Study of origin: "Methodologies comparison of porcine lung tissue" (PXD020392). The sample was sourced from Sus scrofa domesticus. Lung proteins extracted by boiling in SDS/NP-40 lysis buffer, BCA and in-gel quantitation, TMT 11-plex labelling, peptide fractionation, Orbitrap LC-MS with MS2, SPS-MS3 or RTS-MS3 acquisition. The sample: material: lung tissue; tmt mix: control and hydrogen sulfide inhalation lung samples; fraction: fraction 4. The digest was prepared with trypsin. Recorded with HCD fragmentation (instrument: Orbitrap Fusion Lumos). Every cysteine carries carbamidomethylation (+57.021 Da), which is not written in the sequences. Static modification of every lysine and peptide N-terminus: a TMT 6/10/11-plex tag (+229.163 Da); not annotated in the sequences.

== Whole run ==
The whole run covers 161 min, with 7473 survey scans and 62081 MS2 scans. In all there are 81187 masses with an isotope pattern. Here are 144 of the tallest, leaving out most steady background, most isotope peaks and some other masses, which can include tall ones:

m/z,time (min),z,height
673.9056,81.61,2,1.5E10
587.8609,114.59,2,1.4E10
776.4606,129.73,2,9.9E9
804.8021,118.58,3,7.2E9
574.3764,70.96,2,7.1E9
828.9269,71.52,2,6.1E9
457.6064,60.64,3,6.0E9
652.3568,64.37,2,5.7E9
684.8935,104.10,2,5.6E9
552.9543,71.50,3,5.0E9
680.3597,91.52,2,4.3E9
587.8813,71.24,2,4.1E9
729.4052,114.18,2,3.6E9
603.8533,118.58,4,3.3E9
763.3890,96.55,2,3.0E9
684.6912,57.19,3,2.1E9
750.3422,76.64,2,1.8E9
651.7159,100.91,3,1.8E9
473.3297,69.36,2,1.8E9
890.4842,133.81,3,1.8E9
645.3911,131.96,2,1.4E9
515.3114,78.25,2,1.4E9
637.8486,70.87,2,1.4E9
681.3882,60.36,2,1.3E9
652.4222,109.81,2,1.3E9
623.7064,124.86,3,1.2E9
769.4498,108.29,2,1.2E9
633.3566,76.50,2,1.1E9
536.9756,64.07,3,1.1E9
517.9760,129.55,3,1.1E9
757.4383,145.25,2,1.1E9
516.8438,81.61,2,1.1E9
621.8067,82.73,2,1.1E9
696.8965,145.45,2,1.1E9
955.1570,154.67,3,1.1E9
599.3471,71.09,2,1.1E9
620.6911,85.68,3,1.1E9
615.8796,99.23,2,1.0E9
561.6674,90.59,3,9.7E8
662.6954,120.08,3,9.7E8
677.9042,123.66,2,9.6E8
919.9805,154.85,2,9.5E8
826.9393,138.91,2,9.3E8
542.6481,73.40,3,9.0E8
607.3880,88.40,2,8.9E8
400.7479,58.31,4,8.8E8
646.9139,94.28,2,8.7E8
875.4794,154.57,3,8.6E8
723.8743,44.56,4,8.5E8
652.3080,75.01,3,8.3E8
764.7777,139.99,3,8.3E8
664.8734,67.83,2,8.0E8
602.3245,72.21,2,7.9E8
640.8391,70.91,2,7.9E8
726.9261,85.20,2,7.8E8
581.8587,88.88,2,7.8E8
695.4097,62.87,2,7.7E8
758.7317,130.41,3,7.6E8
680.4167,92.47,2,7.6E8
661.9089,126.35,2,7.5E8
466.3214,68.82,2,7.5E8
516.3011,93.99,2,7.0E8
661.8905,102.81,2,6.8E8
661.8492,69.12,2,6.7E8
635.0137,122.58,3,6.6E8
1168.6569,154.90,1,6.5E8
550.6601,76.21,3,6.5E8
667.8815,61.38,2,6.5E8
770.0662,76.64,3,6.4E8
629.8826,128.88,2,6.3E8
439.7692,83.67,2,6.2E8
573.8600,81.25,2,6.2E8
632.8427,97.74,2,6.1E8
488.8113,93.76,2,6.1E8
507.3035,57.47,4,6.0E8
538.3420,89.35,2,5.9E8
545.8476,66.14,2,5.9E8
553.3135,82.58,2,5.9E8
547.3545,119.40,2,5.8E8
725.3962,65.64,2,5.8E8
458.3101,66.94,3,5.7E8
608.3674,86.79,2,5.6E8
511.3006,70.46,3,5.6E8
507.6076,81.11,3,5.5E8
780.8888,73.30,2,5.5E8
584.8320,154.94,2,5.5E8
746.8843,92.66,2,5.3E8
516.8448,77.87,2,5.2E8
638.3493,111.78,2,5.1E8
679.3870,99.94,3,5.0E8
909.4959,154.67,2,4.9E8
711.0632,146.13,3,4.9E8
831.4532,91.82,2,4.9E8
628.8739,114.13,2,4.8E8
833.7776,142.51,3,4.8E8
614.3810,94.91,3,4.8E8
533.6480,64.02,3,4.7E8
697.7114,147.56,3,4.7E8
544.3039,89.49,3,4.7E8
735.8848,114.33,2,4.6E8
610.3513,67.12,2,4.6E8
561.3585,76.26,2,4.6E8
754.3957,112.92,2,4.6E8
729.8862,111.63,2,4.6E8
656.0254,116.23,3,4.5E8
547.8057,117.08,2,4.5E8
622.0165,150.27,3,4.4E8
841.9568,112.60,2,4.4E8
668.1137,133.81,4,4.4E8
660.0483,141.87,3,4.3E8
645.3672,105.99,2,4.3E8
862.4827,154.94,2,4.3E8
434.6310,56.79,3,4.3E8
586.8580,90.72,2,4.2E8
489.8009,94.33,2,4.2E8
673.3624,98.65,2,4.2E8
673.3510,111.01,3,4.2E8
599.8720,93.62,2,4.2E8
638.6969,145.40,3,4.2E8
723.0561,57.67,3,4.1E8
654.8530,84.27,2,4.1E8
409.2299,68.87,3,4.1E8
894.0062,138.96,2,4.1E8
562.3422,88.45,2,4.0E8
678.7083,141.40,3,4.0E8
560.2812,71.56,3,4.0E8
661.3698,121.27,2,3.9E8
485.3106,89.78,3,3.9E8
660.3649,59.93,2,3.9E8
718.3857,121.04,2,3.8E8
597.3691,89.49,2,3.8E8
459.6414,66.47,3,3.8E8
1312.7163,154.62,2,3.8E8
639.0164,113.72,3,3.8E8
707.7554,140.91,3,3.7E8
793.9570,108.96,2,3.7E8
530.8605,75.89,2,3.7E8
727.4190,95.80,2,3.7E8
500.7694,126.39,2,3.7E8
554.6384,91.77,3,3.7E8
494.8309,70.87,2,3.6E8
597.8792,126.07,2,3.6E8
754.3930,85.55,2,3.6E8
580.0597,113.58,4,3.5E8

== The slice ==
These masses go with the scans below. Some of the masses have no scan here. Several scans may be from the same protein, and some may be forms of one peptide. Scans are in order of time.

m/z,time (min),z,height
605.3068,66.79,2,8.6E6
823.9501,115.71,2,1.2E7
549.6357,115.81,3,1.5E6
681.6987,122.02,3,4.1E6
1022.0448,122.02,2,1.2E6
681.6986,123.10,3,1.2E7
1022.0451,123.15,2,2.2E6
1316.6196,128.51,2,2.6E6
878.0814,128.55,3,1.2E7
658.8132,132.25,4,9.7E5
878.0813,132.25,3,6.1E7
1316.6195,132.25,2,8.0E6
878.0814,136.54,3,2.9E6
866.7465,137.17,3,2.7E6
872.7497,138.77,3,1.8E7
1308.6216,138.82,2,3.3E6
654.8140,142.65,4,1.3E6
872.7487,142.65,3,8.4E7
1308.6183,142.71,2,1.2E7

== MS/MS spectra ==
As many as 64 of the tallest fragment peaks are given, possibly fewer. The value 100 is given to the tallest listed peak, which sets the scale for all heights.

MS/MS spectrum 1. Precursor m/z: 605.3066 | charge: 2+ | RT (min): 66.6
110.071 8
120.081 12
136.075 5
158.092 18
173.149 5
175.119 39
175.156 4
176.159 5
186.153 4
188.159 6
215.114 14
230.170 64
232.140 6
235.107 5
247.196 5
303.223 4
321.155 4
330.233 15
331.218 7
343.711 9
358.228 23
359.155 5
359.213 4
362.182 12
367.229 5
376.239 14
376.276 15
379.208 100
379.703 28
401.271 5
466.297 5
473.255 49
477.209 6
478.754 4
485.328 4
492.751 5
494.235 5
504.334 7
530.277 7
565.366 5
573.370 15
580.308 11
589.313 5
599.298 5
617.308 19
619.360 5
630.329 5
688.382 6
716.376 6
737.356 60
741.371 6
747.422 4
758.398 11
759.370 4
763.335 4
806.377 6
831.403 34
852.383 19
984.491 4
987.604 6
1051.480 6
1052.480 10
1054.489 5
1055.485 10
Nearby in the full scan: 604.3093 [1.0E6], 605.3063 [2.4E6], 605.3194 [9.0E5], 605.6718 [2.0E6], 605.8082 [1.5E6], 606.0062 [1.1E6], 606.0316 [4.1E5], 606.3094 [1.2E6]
Call: QDGSVDFGR
Confidence: high, 99%
Alternative assignments: none found
Marked peaks:
m/z 379.208: y3
m/z 230.170: cleaved tag
m/z 737.356: y7
m/z 473.255: b2
m/z 175.119: y1
m/z 831.403: b6
m/z 358.228: b1
m/z 852.383: y8
m/z 617.308: b4
m/z 158.092: y1-NH3
m/z 330.233: a1
m/z 215.114: y2-NH3
m/z 362.182: y3-NH3
m/z 120.081: imm(F)
m/z 530.277: b3
m/z 716.376: b5
m/z 232.140: y2
m/z 477.209: y4-NH3
m/z 688.382: a5
m/z 589.313: a4
m/z 599.298: b4-H2O
m/z 359.155: DGSV internal
m/z 494.235: y4

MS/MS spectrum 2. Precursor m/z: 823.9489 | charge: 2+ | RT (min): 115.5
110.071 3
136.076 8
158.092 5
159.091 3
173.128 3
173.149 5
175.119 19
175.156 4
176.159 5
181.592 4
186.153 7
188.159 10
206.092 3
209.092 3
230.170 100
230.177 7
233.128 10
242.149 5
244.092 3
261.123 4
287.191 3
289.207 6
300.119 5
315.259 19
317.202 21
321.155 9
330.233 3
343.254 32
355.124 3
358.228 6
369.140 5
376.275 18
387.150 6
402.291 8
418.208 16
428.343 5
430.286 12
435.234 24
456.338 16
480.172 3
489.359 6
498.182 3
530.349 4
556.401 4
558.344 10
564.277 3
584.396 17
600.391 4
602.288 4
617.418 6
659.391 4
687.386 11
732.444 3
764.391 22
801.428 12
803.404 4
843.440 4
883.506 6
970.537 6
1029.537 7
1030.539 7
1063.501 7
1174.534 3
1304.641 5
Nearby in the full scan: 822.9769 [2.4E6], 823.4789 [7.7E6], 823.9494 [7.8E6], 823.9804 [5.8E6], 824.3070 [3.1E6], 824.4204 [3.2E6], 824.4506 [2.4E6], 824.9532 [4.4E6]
Call: LIQPSDSIEPYR
Confidence: high, 99%
Alternative assignments: none found
Marked peaks:
m/z 230.170: cleaved tag
m/z 343.254: b1
m/z 435.234: y3
m/z 764.391: y6
m/z 315.259: a1
m/z 175.119: y1
m/z 584.396: b3
m/z 456.338: b2
m/z 418.208: y3-NH3
m/z 321.155: y2-NH3
m/z 136.076: imm(Y)
m/z 1063.501: y9
m/z 970.537: b7
m/z 387.150: PSDS internal
m/z 883.506: b6
m/z 300.119: PSD internal
m/z 158.092: y1-NH3
m/z 428.343: a2
m/z 1304.641: y11
m/z 556.401: a3
m/z 564.277: y4
m/z 1174.534: y10-NH3

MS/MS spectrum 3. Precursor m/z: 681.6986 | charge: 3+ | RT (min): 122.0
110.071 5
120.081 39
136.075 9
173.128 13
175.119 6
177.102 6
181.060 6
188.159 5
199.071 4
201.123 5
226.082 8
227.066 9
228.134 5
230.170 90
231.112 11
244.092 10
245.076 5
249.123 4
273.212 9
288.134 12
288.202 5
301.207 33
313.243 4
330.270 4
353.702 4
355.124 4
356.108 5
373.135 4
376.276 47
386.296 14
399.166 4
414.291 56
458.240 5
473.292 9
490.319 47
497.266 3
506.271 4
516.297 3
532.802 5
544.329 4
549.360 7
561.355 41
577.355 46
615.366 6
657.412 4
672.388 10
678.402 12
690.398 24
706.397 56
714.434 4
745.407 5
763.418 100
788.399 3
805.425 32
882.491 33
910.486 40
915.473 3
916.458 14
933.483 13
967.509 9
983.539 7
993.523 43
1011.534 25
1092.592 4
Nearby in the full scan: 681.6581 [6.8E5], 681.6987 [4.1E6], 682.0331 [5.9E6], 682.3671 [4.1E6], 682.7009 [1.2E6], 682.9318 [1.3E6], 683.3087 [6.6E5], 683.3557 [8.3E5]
Call: AIYEGFTVQN[Deamidated]EANK
Confidence: high, 99%
Alternative assignments: none found
Marked peaks:
m/z 763.418: b5
m/z 230.170: cleaved tag
m/z 706.397: b4
m/z 414.291: b2
m/z 376.276: y1
m/z 490.319: y2
m/z 577.355: b3
m/z 993.523: b7-H2O
m/z 561.355: y3
m/z 910.486: b6
m/z 120.081: imm(F)
m/z 882.491: a6
m/z 301.207: b1
m/z 805.425: y5
m/z 1011.534: b7
m/z 690.398: y4
m/z 916.458: y6-NH3
m/z 386.296: a2
m/z 933.483: y6
m/z 173.128: TV-CO internal
m/z 678.402: a4
m/z 231.112: FT-H2O internal
m/z 244.092: QN[Deamidated] internal
m/z 672.388: y4-H2O
m/z 273.212: a1
m/z 473.292: y2-NH3
m/z 136.075: imm(Y)
m/z 227.066: N[Deamidated]E-H2O internal
m/z 983.539: a7
m/z 549.360: a3
m/z 458.240: y6-H2O(2+)
m/z 228.134: VQ internal
m/z 201.123: TV internal
m/z 245.076: N[Deamidated]E internal
m/z 745.407: b5-H2O
m/z 355.124: QN[Deamidated]E-H2O internal
m/z 373.135: QN[Deamidated]E internal
m/z 249.123: FT internal
m/z 1092.592: b8-H2O
m/z 544.329: y3-NH3
m/z 788.399: y5-NH3
m/z 915.473: y6-H2O

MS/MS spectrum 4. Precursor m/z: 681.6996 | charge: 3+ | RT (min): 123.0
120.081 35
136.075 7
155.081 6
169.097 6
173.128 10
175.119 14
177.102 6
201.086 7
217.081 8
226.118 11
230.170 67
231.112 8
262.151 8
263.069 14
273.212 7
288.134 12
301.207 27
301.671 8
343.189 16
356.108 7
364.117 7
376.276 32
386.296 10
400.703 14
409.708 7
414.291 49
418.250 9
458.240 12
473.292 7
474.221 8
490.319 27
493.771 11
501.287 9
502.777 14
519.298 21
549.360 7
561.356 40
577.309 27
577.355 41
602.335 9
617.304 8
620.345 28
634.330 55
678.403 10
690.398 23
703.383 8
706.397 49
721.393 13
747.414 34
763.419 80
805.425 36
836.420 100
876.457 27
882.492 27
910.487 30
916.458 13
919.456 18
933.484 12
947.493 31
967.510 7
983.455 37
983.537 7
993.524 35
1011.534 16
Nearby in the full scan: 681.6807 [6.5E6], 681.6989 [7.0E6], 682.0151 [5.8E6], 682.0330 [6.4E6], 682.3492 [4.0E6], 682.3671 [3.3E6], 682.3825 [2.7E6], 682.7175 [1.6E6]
Same precursor as scan 3. The peaks in common include scan 3's b6, b7, y1, y2, y3, y4, y5 and y6.
Call: AIYEGFTVQN[Deamidated]EANK
Confidence: high, 99%
Alternative assignments: none found
Marked peaks:
m/z 763.419: b5
m/z 230.170: cleaved tag
m/z 706.397: b4
m/z 414.291: b2
m/z 577.355: b3
m/z 561.356: y3
m/z 805.425: y5
m/z 120.081: imm(F)
m/z 993.524: b7-H2O
m/z 376.276: y1
m/z 910.487: b6
m/z 490.319: y2
m/z 882.492: a6
m/z 301.207: b1
m/z 690.398: y4
m/z 1011.534: b7
m/z 916.458: y6-NH3
m/z 933.484: y6
m/z 458.240: y6-H2O(2+)
m/z 678.403: a4
m/z 386.296: a2
m/z 473.292: y2-NH3
m/z 273.212: a1
m/z 136.075: imm(Y)
m/z 201.086: EA internal
m/z 983.537: a7
m/z 549.360: a3

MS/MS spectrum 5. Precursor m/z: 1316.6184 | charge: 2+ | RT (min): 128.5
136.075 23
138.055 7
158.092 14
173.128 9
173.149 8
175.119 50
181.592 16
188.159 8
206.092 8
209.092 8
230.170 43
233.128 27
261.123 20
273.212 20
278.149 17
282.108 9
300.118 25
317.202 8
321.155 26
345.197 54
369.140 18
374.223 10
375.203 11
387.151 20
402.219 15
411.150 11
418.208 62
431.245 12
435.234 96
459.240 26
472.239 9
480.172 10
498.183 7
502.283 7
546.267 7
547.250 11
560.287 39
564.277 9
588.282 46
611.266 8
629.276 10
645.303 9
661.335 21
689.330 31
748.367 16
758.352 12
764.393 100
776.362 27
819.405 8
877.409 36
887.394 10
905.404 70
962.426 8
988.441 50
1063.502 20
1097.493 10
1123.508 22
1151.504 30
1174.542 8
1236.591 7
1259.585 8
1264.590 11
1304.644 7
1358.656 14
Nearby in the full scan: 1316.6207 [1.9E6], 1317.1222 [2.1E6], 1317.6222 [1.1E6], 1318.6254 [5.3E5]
Relative to scan 2, this peptide measures about 985.34 Da heavier. Shared peaks include that scan's y1, y3, y4, y6, y9 and y11.
Call: N[Deamidated]GGETSEM[Oxidation]YLIQPSDSIEPYR
Confidence: high, 99%
Alternative assignments: none found
Marked peaks:
m/z 764.393: y6
m/z 435.234: y3
m/z 905.404: b7
m/z 418.208: y3-NH3
m/z 345.197: b1
m/z 988.441: b8-CH4SO
m/z 175.119: y1
m/z 588.282: b4
m/z 230.170: cleaved tag
m/z 560.287: a4
m/z 877.409: a7
m/z 689.330: b5
m/z 1151.504: b9-CH4SO
m/z 776.362: b6
m/z 233.128: PY-CO internal
m/z 459.240: b3
m/z 321.155: y2-NH3
m/z 300.118: PSD internal
m/z 136.075: imm(Y)
m/z 661.335: a5
m/z 387.151: PSDS internal
m/z 261.123: PY internal
m/z 1063.502: y9
m/z 748.367: a6
m/z 402.219: b2
m/z 158.092: y1-NH3
m/z 758.352: b6-H2O
m/z 431.245: a3
m/z 547.250: y4-NH3
m/z 1264.590: b10-CH4SO
m/z 629.276: PSDSIE internal
m/z 374.223: a2
m/z 887.394: b7-H2O
m/z 564.277: y4
m/z 282.108: PSD-H2O internal
m/z 317.202: a1
m/z 1174.542: y10-NH3
m/z 1304.644: y11
m/z 546.267: y4-H2O

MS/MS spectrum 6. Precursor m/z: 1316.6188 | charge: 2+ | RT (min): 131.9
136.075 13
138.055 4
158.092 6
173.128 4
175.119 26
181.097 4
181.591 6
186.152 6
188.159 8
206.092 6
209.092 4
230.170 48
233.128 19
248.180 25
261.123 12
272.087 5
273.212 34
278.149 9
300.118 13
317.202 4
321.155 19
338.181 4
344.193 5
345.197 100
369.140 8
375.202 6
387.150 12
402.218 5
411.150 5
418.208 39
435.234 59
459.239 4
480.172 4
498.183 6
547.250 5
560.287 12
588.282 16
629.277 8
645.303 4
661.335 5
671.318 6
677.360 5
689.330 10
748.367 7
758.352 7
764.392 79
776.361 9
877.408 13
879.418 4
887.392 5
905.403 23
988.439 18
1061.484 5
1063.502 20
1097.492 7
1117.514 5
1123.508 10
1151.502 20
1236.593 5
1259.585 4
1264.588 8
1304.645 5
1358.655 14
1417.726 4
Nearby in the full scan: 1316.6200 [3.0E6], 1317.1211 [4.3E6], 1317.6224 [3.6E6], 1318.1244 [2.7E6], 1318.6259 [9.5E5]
The same precursor as scan 5, but 3 min later. Shared peaks include scan 5's b5, b6, b7, y1, y3, y6, y9 and y11.
Call: N[Deamidated]GGETSEM[Oxidation]YLIQPSDSIEPYR
Confidence: high, 99%
Alternative assignments: none found
Marked peaks:
m/z 345.197: b1
m/z 764.392: y6
m/z 435.234: y3
m/z 230.170: cleaved tag
m/z 418.208: y3-NH3
m/z 175.119: y1
m/z 905.403: b7
m/z 1151.502: b9-CH4SO
m/z 1063.502: y9
m/z 321.155: y2-NH3
m/z 233.128: PY-CO internal
m/z 988.439: b8-CH4SO
m/z 588.282: b4
m/z 300.118: PSD internal
m/z 136.075: imm(Y)
m/z 877.408: a7
m/z 560.287: a4
m/z 387.150: PSDS internal
m/z 261.123: PY internal
m/z 689.330: b5
m/z 776.361: b6
m/z 629.277: PSDSIE internal
m/z 1264.588: b10-CH4SO
m/z 758.352: b6-H2O
m/z 748.367: a6
m/z 671.318: b5-H2O
m/z 158.092: y1-NH3
m/z 547.250: y4-NH3
m/z 1304.645: y11
m/z 661.335: a5
m/z 677.360: y5
m/z 402.218: b2
m/z 887.392: b7-H2O
m/z 879.418: y7
m/z 459.239: b3
m/z 317.202: a1
m/z 338.181: y2
m/z 1417.726: y12

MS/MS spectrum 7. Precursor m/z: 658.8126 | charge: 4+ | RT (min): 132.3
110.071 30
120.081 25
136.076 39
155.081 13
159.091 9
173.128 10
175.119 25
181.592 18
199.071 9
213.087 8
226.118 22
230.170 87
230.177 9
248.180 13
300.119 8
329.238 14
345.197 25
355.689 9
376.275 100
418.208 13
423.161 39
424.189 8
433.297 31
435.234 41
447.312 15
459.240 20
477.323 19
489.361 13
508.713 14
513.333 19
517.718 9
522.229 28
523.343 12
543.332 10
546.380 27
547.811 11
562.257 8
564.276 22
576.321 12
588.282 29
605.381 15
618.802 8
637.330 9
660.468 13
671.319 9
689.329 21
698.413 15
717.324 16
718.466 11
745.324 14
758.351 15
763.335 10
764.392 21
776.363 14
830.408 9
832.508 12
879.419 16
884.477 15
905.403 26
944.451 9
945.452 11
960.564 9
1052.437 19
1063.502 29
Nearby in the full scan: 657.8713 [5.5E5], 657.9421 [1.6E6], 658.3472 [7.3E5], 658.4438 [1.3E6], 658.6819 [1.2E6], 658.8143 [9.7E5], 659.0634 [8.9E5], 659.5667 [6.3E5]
Same neutral mass as scan 5, in a different charge state, but 4 min later. Shared peaks include scan 5's b5, b6, b7, y1, y3, y4, y6 and y9.
Call: N[Deamidated]GGETSEM[Oxidation]YLIQPSDSIEPYR
Confidence: high, 99%
Alternative assignments: none found
Marked peaks:
m/z 230.170: cleaved tag
m/z 435.234: y3
m/z 136.076: imm(Y)
m/z 1063.502: y9
m/z 588.282: b4
m/z 905.403: b7
m/z 175.119: y1
m/z 345.197: b1
m/z 564.276: y4
m/z 689.329: b5
m/z 764.392: y6
m/z 459.240: b3
m/z 1052.437: b8
m/z 879.419: y7
m/z 758.351: b6-H2O
m/z 776.363: b6
m/z 418.208: y3-NH3
m/z 671.319: b5-H2O
m/z 424.189: M[Oxidation]YL internal
m/z 300.119: PSD internal

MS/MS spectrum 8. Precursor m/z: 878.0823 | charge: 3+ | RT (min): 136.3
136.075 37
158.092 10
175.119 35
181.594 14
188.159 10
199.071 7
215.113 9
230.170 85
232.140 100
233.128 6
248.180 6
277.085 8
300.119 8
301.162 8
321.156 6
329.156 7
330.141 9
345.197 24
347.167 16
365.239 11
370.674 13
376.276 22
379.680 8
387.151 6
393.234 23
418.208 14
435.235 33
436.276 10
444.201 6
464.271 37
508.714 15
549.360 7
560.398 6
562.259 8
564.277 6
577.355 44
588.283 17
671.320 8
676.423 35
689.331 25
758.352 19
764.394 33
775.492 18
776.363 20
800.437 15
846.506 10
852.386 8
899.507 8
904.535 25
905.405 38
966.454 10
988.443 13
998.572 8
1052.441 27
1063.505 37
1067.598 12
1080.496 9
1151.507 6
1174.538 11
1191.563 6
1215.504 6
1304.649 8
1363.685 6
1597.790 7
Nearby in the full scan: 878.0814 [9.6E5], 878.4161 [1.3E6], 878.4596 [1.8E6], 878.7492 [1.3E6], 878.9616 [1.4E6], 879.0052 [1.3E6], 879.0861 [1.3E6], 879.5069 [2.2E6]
The same neutral mass as scan 6, in a different charge state, but 4 min later. Recurring here: that scan's b5, b6, b7, y1, y3, y6, y9 and y11.
Call: N[Deamidated]GGETSEM[Oxidation]YLIQPSDSIEPYR
Confidence: high, 99%
Alternative assignments: none found
Marked peaks:
m/z 230.170: cleaved tag
m/z 905.405: b7
m/z 136.075: imm(Y)
m/z 1063.505: y9
m/z 175.119: y1
m/z 764.394: y6
m/z 435.235: y3
m/z 1052.441: b8
m/z 689.331: b5
m/z 345.197: b1
m/z 776.363: b6
m/z 758.352: b6-H2O
m/z 588.283: b4
m/z 418.208: y3-NH3
m/z 988.443: b8-CH4SO
m/z 1174.538: y10-NH3
m/z 158.092: y1-NH3
m/z 966.454: y8
m/z 671.320: b5-H2O
m/z 300.119: PSD internal
m/z 1304.649: y11
m/z 1215.504: b9
m/z 564.277: y4
m/z 321.156: y2-NH3
m/z 1151.507: b9-CH4SO
m/z 1191.563: y10
m/z 387.151: PSDS internal

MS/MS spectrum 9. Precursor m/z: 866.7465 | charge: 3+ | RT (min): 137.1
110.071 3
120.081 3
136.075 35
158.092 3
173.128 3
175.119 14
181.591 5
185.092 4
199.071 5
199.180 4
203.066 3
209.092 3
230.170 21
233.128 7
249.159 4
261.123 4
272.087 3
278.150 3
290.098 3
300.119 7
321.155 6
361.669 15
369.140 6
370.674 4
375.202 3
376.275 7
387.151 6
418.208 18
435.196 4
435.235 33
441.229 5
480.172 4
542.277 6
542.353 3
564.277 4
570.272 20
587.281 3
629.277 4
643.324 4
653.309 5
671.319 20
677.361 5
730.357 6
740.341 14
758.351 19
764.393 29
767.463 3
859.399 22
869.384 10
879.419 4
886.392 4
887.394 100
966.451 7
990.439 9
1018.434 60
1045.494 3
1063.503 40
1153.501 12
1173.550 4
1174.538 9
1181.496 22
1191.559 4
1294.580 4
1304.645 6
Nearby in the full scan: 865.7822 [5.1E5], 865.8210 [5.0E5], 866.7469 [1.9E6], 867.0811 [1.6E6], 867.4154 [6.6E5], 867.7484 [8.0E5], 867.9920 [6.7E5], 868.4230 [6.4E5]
Against scan 2, this peptide measures about 951.33 Da heavier. The peaks in common include that scan's y1, y3, y4, y6, y9 and y11. Moved by the same mass: scan 2's b1 to 1294.580 (b10 here).
Call: N[Ammonia-loss]GGETSEMYLIQPSDSIEPYR
Confidence: medium, 70%
Alternative assignments: none found
Marked peaks:
m/z 887.394: b7
m/z 1018.434: b8
m/z 1063.503: y9
m/z 136.075: imm(Y)
m/z 435.235: y3
m/z 764.393: y6
m/z 1181.496: b9
m/z 859.399: a7
m/z 230.170: cleaved tag
m/z 570.272: b4
m/z 671.319: b5
m/z 758.351: b6
m/z 418.208: y3-NH3
m/z 175.119: y1
m/z 740.341: b6-H2O
m/z 1153.501: a9
m/z 869.384: b7-H2O
m/z 990.439: a8
m/z 1174.538: y10-NH3
m/z 966.451: y8
m/z 233.128: PY-CO internal
m/z 300.119: PSD internal
m/z 387.151: PSDS internal
m/z 321.155: y2-NH3
m/z 730.357: a6
m/z 1304.645: y11
m/z 542.277: a4
m/z 653.309: b5-H2O
m/z 441.229: b3
m/z 677.361: y5
m/z 185.092: PS internal
m/z 261.123: PY internal
m/z 1294.580: b10
m/z 879.419: y7
m/z 1191.559: y10
m/z 564.277: y4
m/z 643.324: a5
m/z 629.277: PSDSIE internal
m/z 1173.550: y10-H2O
m/z 158.092: y1-NH3
m/z 1045.494: y9-H2O
m/z 272.087: SDS-H2O internal
m/z 587.281: y10-H2O(2+)
m/z 290.098: SDS internal
m/z 203.066: SD internal

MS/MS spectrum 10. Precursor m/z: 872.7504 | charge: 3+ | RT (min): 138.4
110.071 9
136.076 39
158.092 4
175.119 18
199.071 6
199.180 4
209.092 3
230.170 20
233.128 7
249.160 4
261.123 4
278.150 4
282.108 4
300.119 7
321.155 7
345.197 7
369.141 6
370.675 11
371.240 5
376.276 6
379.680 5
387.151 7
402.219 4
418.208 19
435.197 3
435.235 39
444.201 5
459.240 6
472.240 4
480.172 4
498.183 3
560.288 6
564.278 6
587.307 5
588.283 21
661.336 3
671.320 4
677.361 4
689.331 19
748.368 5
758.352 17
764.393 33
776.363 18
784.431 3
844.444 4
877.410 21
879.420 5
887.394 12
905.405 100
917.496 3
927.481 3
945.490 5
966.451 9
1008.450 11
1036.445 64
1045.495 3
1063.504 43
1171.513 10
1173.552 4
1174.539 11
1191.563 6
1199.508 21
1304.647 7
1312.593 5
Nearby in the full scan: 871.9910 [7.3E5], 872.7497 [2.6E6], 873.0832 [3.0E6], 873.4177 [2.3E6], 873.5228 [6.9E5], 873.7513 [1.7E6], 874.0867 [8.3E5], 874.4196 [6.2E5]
Against scan 7, this peptide measures about 15.99 Da lighter. Shared peaks include that scan's b6, b7, y1, y3, y4, y6, y7 and y9. Moved by the same mass: that scan's b8 to 1036.445.
Call: N[Deamidated]GGETSEMYLIQPSDSIEPYR
Confidence: high, 99%
Alternative assignments: none found
Marked peaks:
m/z 905.405: b7
m/z 1036.445: b8
m/z 1063.504: y9
m/z 435.235: y3
m/z 136.076: imm(Y)
m/z 764.393: y6
m/z 877.410: a7
m/z 1199.508: b9
m/z 588.283: b4
m/z 230.170: cleaved tag
m/z 689.331: b5
m/z 418.208: y3-NH3
m/z 175.119: y1
m/z 776.363: b6
m/z 758.352: b6-H2O
m/z 887.394: b7-H2O
m/z 1008.450: a8
m/z 1174.539: y10-NH3
m/z 1171.513: a9
m/z 966.451: y8
m/z 387.151: PSDS internal
m/z 233.128: PY-CO internal
m/z 345.197: b1
m/z 300.119: PSD internal
m/z 1304.647: y11
m/z 321.155: y2-NH3
m/z 564.278: y4
m/z 560.288: a4
m/z 459.240: b3
m/z 1191.563: y10
m/z 879.420: y7
m/z 1312.593: b10
m/z 748.368: a6
m/z 402.219: b2
m/z 261.123: PY internal
m/z 158.092: y1-NH3
m/z 677.361: y5
m/z 282.108: PSD-H2O internal
m/z 671.320: b5-H2O
m/z 1173.552: y10-H2O
m/z 661.336: a5
m/z 1045.495: y9-H2O

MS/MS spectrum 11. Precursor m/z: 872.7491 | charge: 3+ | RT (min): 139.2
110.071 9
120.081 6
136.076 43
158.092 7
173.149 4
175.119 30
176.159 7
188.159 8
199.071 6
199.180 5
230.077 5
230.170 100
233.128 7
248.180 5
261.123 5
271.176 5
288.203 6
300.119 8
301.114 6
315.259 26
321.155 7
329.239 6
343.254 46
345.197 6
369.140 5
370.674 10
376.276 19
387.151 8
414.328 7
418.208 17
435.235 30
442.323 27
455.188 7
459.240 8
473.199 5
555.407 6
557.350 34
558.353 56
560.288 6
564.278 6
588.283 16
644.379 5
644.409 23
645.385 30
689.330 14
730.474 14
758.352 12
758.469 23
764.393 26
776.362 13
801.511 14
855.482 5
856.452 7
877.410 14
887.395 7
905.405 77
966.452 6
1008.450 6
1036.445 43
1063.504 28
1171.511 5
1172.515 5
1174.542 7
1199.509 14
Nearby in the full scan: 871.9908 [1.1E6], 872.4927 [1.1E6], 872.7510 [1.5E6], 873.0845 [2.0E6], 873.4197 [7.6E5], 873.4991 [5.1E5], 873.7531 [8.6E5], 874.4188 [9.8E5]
Same precursor as scan 10. Shared peaks include that scan's b8, b9, y1, y3, y4, y6, y8 and y9.
Call: N[Deamidated]GGETSEMYLIQPSDSIEPYR
Confidence: high, 99%
Alternative assignments: none found
Marked peaks:
m/z 230.170: cleaved tag
m/z 905.405: b7
m/z 1036.445: b8
m/z 136.076: imm(Y)
m/z 435.235: y3
m/z 175.119: y1
m/z 1063.504: y9
m/z 764.393: y6
m/z 418.208: y3-NH3
m/z 588.283: b4
m/z 689.330: b5
m/z 877.410: a7
m/z 1199.509: b9
m/z 776.362: b6
m/z 758.352: b6-H2O
m/z 300.119: PSD internal
m/z 387.151: PSDS internal
m/z 459.240: b3
m/z 321.155: y2-NH3
m/z 1174.542: y10-NH3
m/z 158.092: y1-NH3
m/z 887.395: b7-H2O
m/z 233.128: PY-CO internal
m/z 966.452: y8
m/z 345.197: b1
m/z 564.278: y4
m/z 1008.450: a8
m/z 560.288: a4
m/z 1172.515: a9+i
m/z 261.123: PY internal
m/z 1171.511: a9

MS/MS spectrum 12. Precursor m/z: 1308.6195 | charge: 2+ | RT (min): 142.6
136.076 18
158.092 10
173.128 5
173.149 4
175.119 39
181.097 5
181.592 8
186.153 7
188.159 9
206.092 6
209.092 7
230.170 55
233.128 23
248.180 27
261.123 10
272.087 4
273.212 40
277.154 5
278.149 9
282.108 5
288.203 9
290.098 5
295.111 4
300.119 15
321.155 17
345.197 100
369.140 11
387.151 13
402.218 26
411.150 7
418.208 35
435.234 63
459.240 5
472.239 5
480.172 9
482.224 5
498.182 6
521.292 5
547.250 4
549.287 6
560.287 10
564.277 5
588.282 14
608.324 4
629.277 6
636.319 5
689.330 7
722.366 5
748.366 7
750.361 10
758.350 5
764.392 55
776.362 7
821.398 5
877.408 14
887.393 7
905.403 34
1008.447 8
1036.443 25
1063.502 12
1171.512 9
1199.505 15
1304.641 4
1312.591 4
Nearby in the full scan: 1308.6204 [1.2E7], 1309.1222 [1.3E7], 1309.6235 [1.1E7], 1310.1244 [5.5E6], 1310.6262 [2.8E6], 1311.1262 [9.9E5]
The same neutral mass as scan 11, in a different charge state, but 3 min later. Shared peaks include that scan's b7, b8, b9, y1, y3, y4, y6 and y9.
Call: N[Deamidated]GGETSEMYLIQPSDSIEPYR
Confidence: high, 99%
Alternative assignments: none found
Marked peaks:
m/z 345.197: b1
m/z 435.234: y3
m/z 764.392: y6
m/z 230.170: cleaved tag
m/z 175.119: y1
m/z 418.208: y3-NH3
m/z 905.403: b7
m/z 402.218: b2
m/z 1036.443: b8
m/z 233.128: PY-CO internal
m/z 136.076: imm(Y)
m/z 321.155: y2-NH3
m/z 300.119: PSD internal
m/z 1199.505: b9
m/z 877.408: a7
m/z 588.282: b4
m/z 387.151: PSDS internal
m/z 1063.502: y9
m/z 560.287: a4
m/z 158.092: y1-NH3
m/z 261.123: PY internal
m/z 1171.512: a9
m/z 1008.447: a8
m/z 887.393: b7-H2O
m/z 776.362: b6
m/z 748.366: a6
m/z 689.330: b5
m/z 629.277: PSDSIE internal
m/z 459.240: b3
m/z 290.098: SDS internal
m/z 758.350: b6-H2O
m/z 564.277: y4
m/z 277.154: YL internal
m/z 282.108: PSD-H2O internal
m/z 547.250: y4-NH3
m/z 1312.591: b10
m/z 272.087: SDS-H2O internal
m/z 295.111: MY internal
m/z 1304.641: y11

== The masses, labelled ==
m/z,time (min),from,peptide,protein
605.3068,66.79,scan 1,QDGSVDFGR,Fibrinogen beta chain (A0A8D0Z5X4)
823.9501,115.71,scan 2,LIQPSDSIEPYR,Fibrinogen beta chain (A0A8D0Z5X4)
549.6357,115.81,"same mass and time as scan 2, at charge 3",LIQPSDSIEPYR,Fibrinogen beta chain (A0A8D0Z5X4)
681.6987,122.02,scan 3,AIYEGFTVQN[Deamidated]EANK,Fibrinogen beta chain (A0A8D0Z5X4)
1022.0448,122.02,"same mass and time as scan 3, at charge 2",AIYEGFTVQN[Deamidated]EANK,Fibrinogen beta chain (A0A8D0Z5X4)
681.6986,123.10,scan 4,AIYEGFTVQN[Deamidated]EANK,Fibrinogen beta chain (A0A8D0Z5X4)
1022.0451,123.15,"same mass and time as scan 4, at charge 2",AIYEGFTVQN[Deamidated]EANK,Fibrinogen beta chain (A0A8D0Z5X4)
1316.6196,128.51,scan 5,N[Deamidated]GGETSEM[Oxidation]YLIQPSDSIEPYR,Fibrinogen beta chain (A0A8D0Z5X4)
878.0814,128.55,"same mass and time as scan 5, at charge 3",N[Deamidated]GGETSEM[Oxidation]YLIQPSDSIEPYR,Fibrinogen beta chain (A0A8D0Z5X4)
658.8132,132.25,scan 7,N[Deamidated]GGETSEM[Oxidation]YLIQPSDSIEPYR,Fibrinogen beta chain (A0A8D0Z5X4)
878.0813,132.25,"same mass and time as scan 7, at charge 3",N[Deamidated]GGETSEM[Oxidation]YLIQPSDSIEPYR,Fibrinogen beta chain (A0A8D0Z5X4)
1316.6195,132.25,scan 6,N[Deamidated]GGETSEM[Oxidation]YLIQPSDSIEPYR,Fibrinogen beta chain (A0A8D0Z5X4)
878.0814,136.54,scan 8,N[Deamidated]GGETSEM[Oxidation]YLIQPSDSIEPYR,Fibrinogen beta chain (A0A8D0Z5X4)
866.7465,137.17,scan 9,N[Ammonia-loss]GGETSEMYLIQPSDSIEPYR (uncertain),"Fibrinogen beta chain (A0A8D0Z5X4), if the peptide is right"
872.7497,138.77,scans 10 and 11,N[Deamidated]GGETSEMYLIQPSDSIEPYR,Fibrinogen beta chain (A0A8D0Z5X4)
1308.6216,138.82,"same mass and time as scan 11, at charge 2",N[Deamidated]GGETSEMYLIQPSDSIEPYR,Fibrinogen beta chain (A0A8D0Z5X4)
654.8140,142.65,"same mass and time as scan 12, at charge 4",N[Deamidated]GGETSEMYLIQPSDSIEPYR,Fibrinogen beta chain (A0A8D0Z5X4)
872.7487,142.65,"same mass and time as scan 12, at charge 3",N[Deamidated]GGETSEMYLIQPSDSIEPYR,Fibrinogen beta chain (A0A8D0Z5X4)
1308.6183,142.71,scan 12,N[Deamidated]GGETSEMYLIQPSDSIEPYR,Fibrinogen beta chain (A0A8D0Z5X4)

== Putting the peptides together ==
- Scans 1, 2, 3, 4, 5, 6, 7, 8, 10, 11 and 12: 4 peptides of Fibrinogen beta chain (A0A8D0Z5X4). These scans cover residues 251-271, 290-298 and 358-371 of its 534 residues. Scan 9 may belong here too.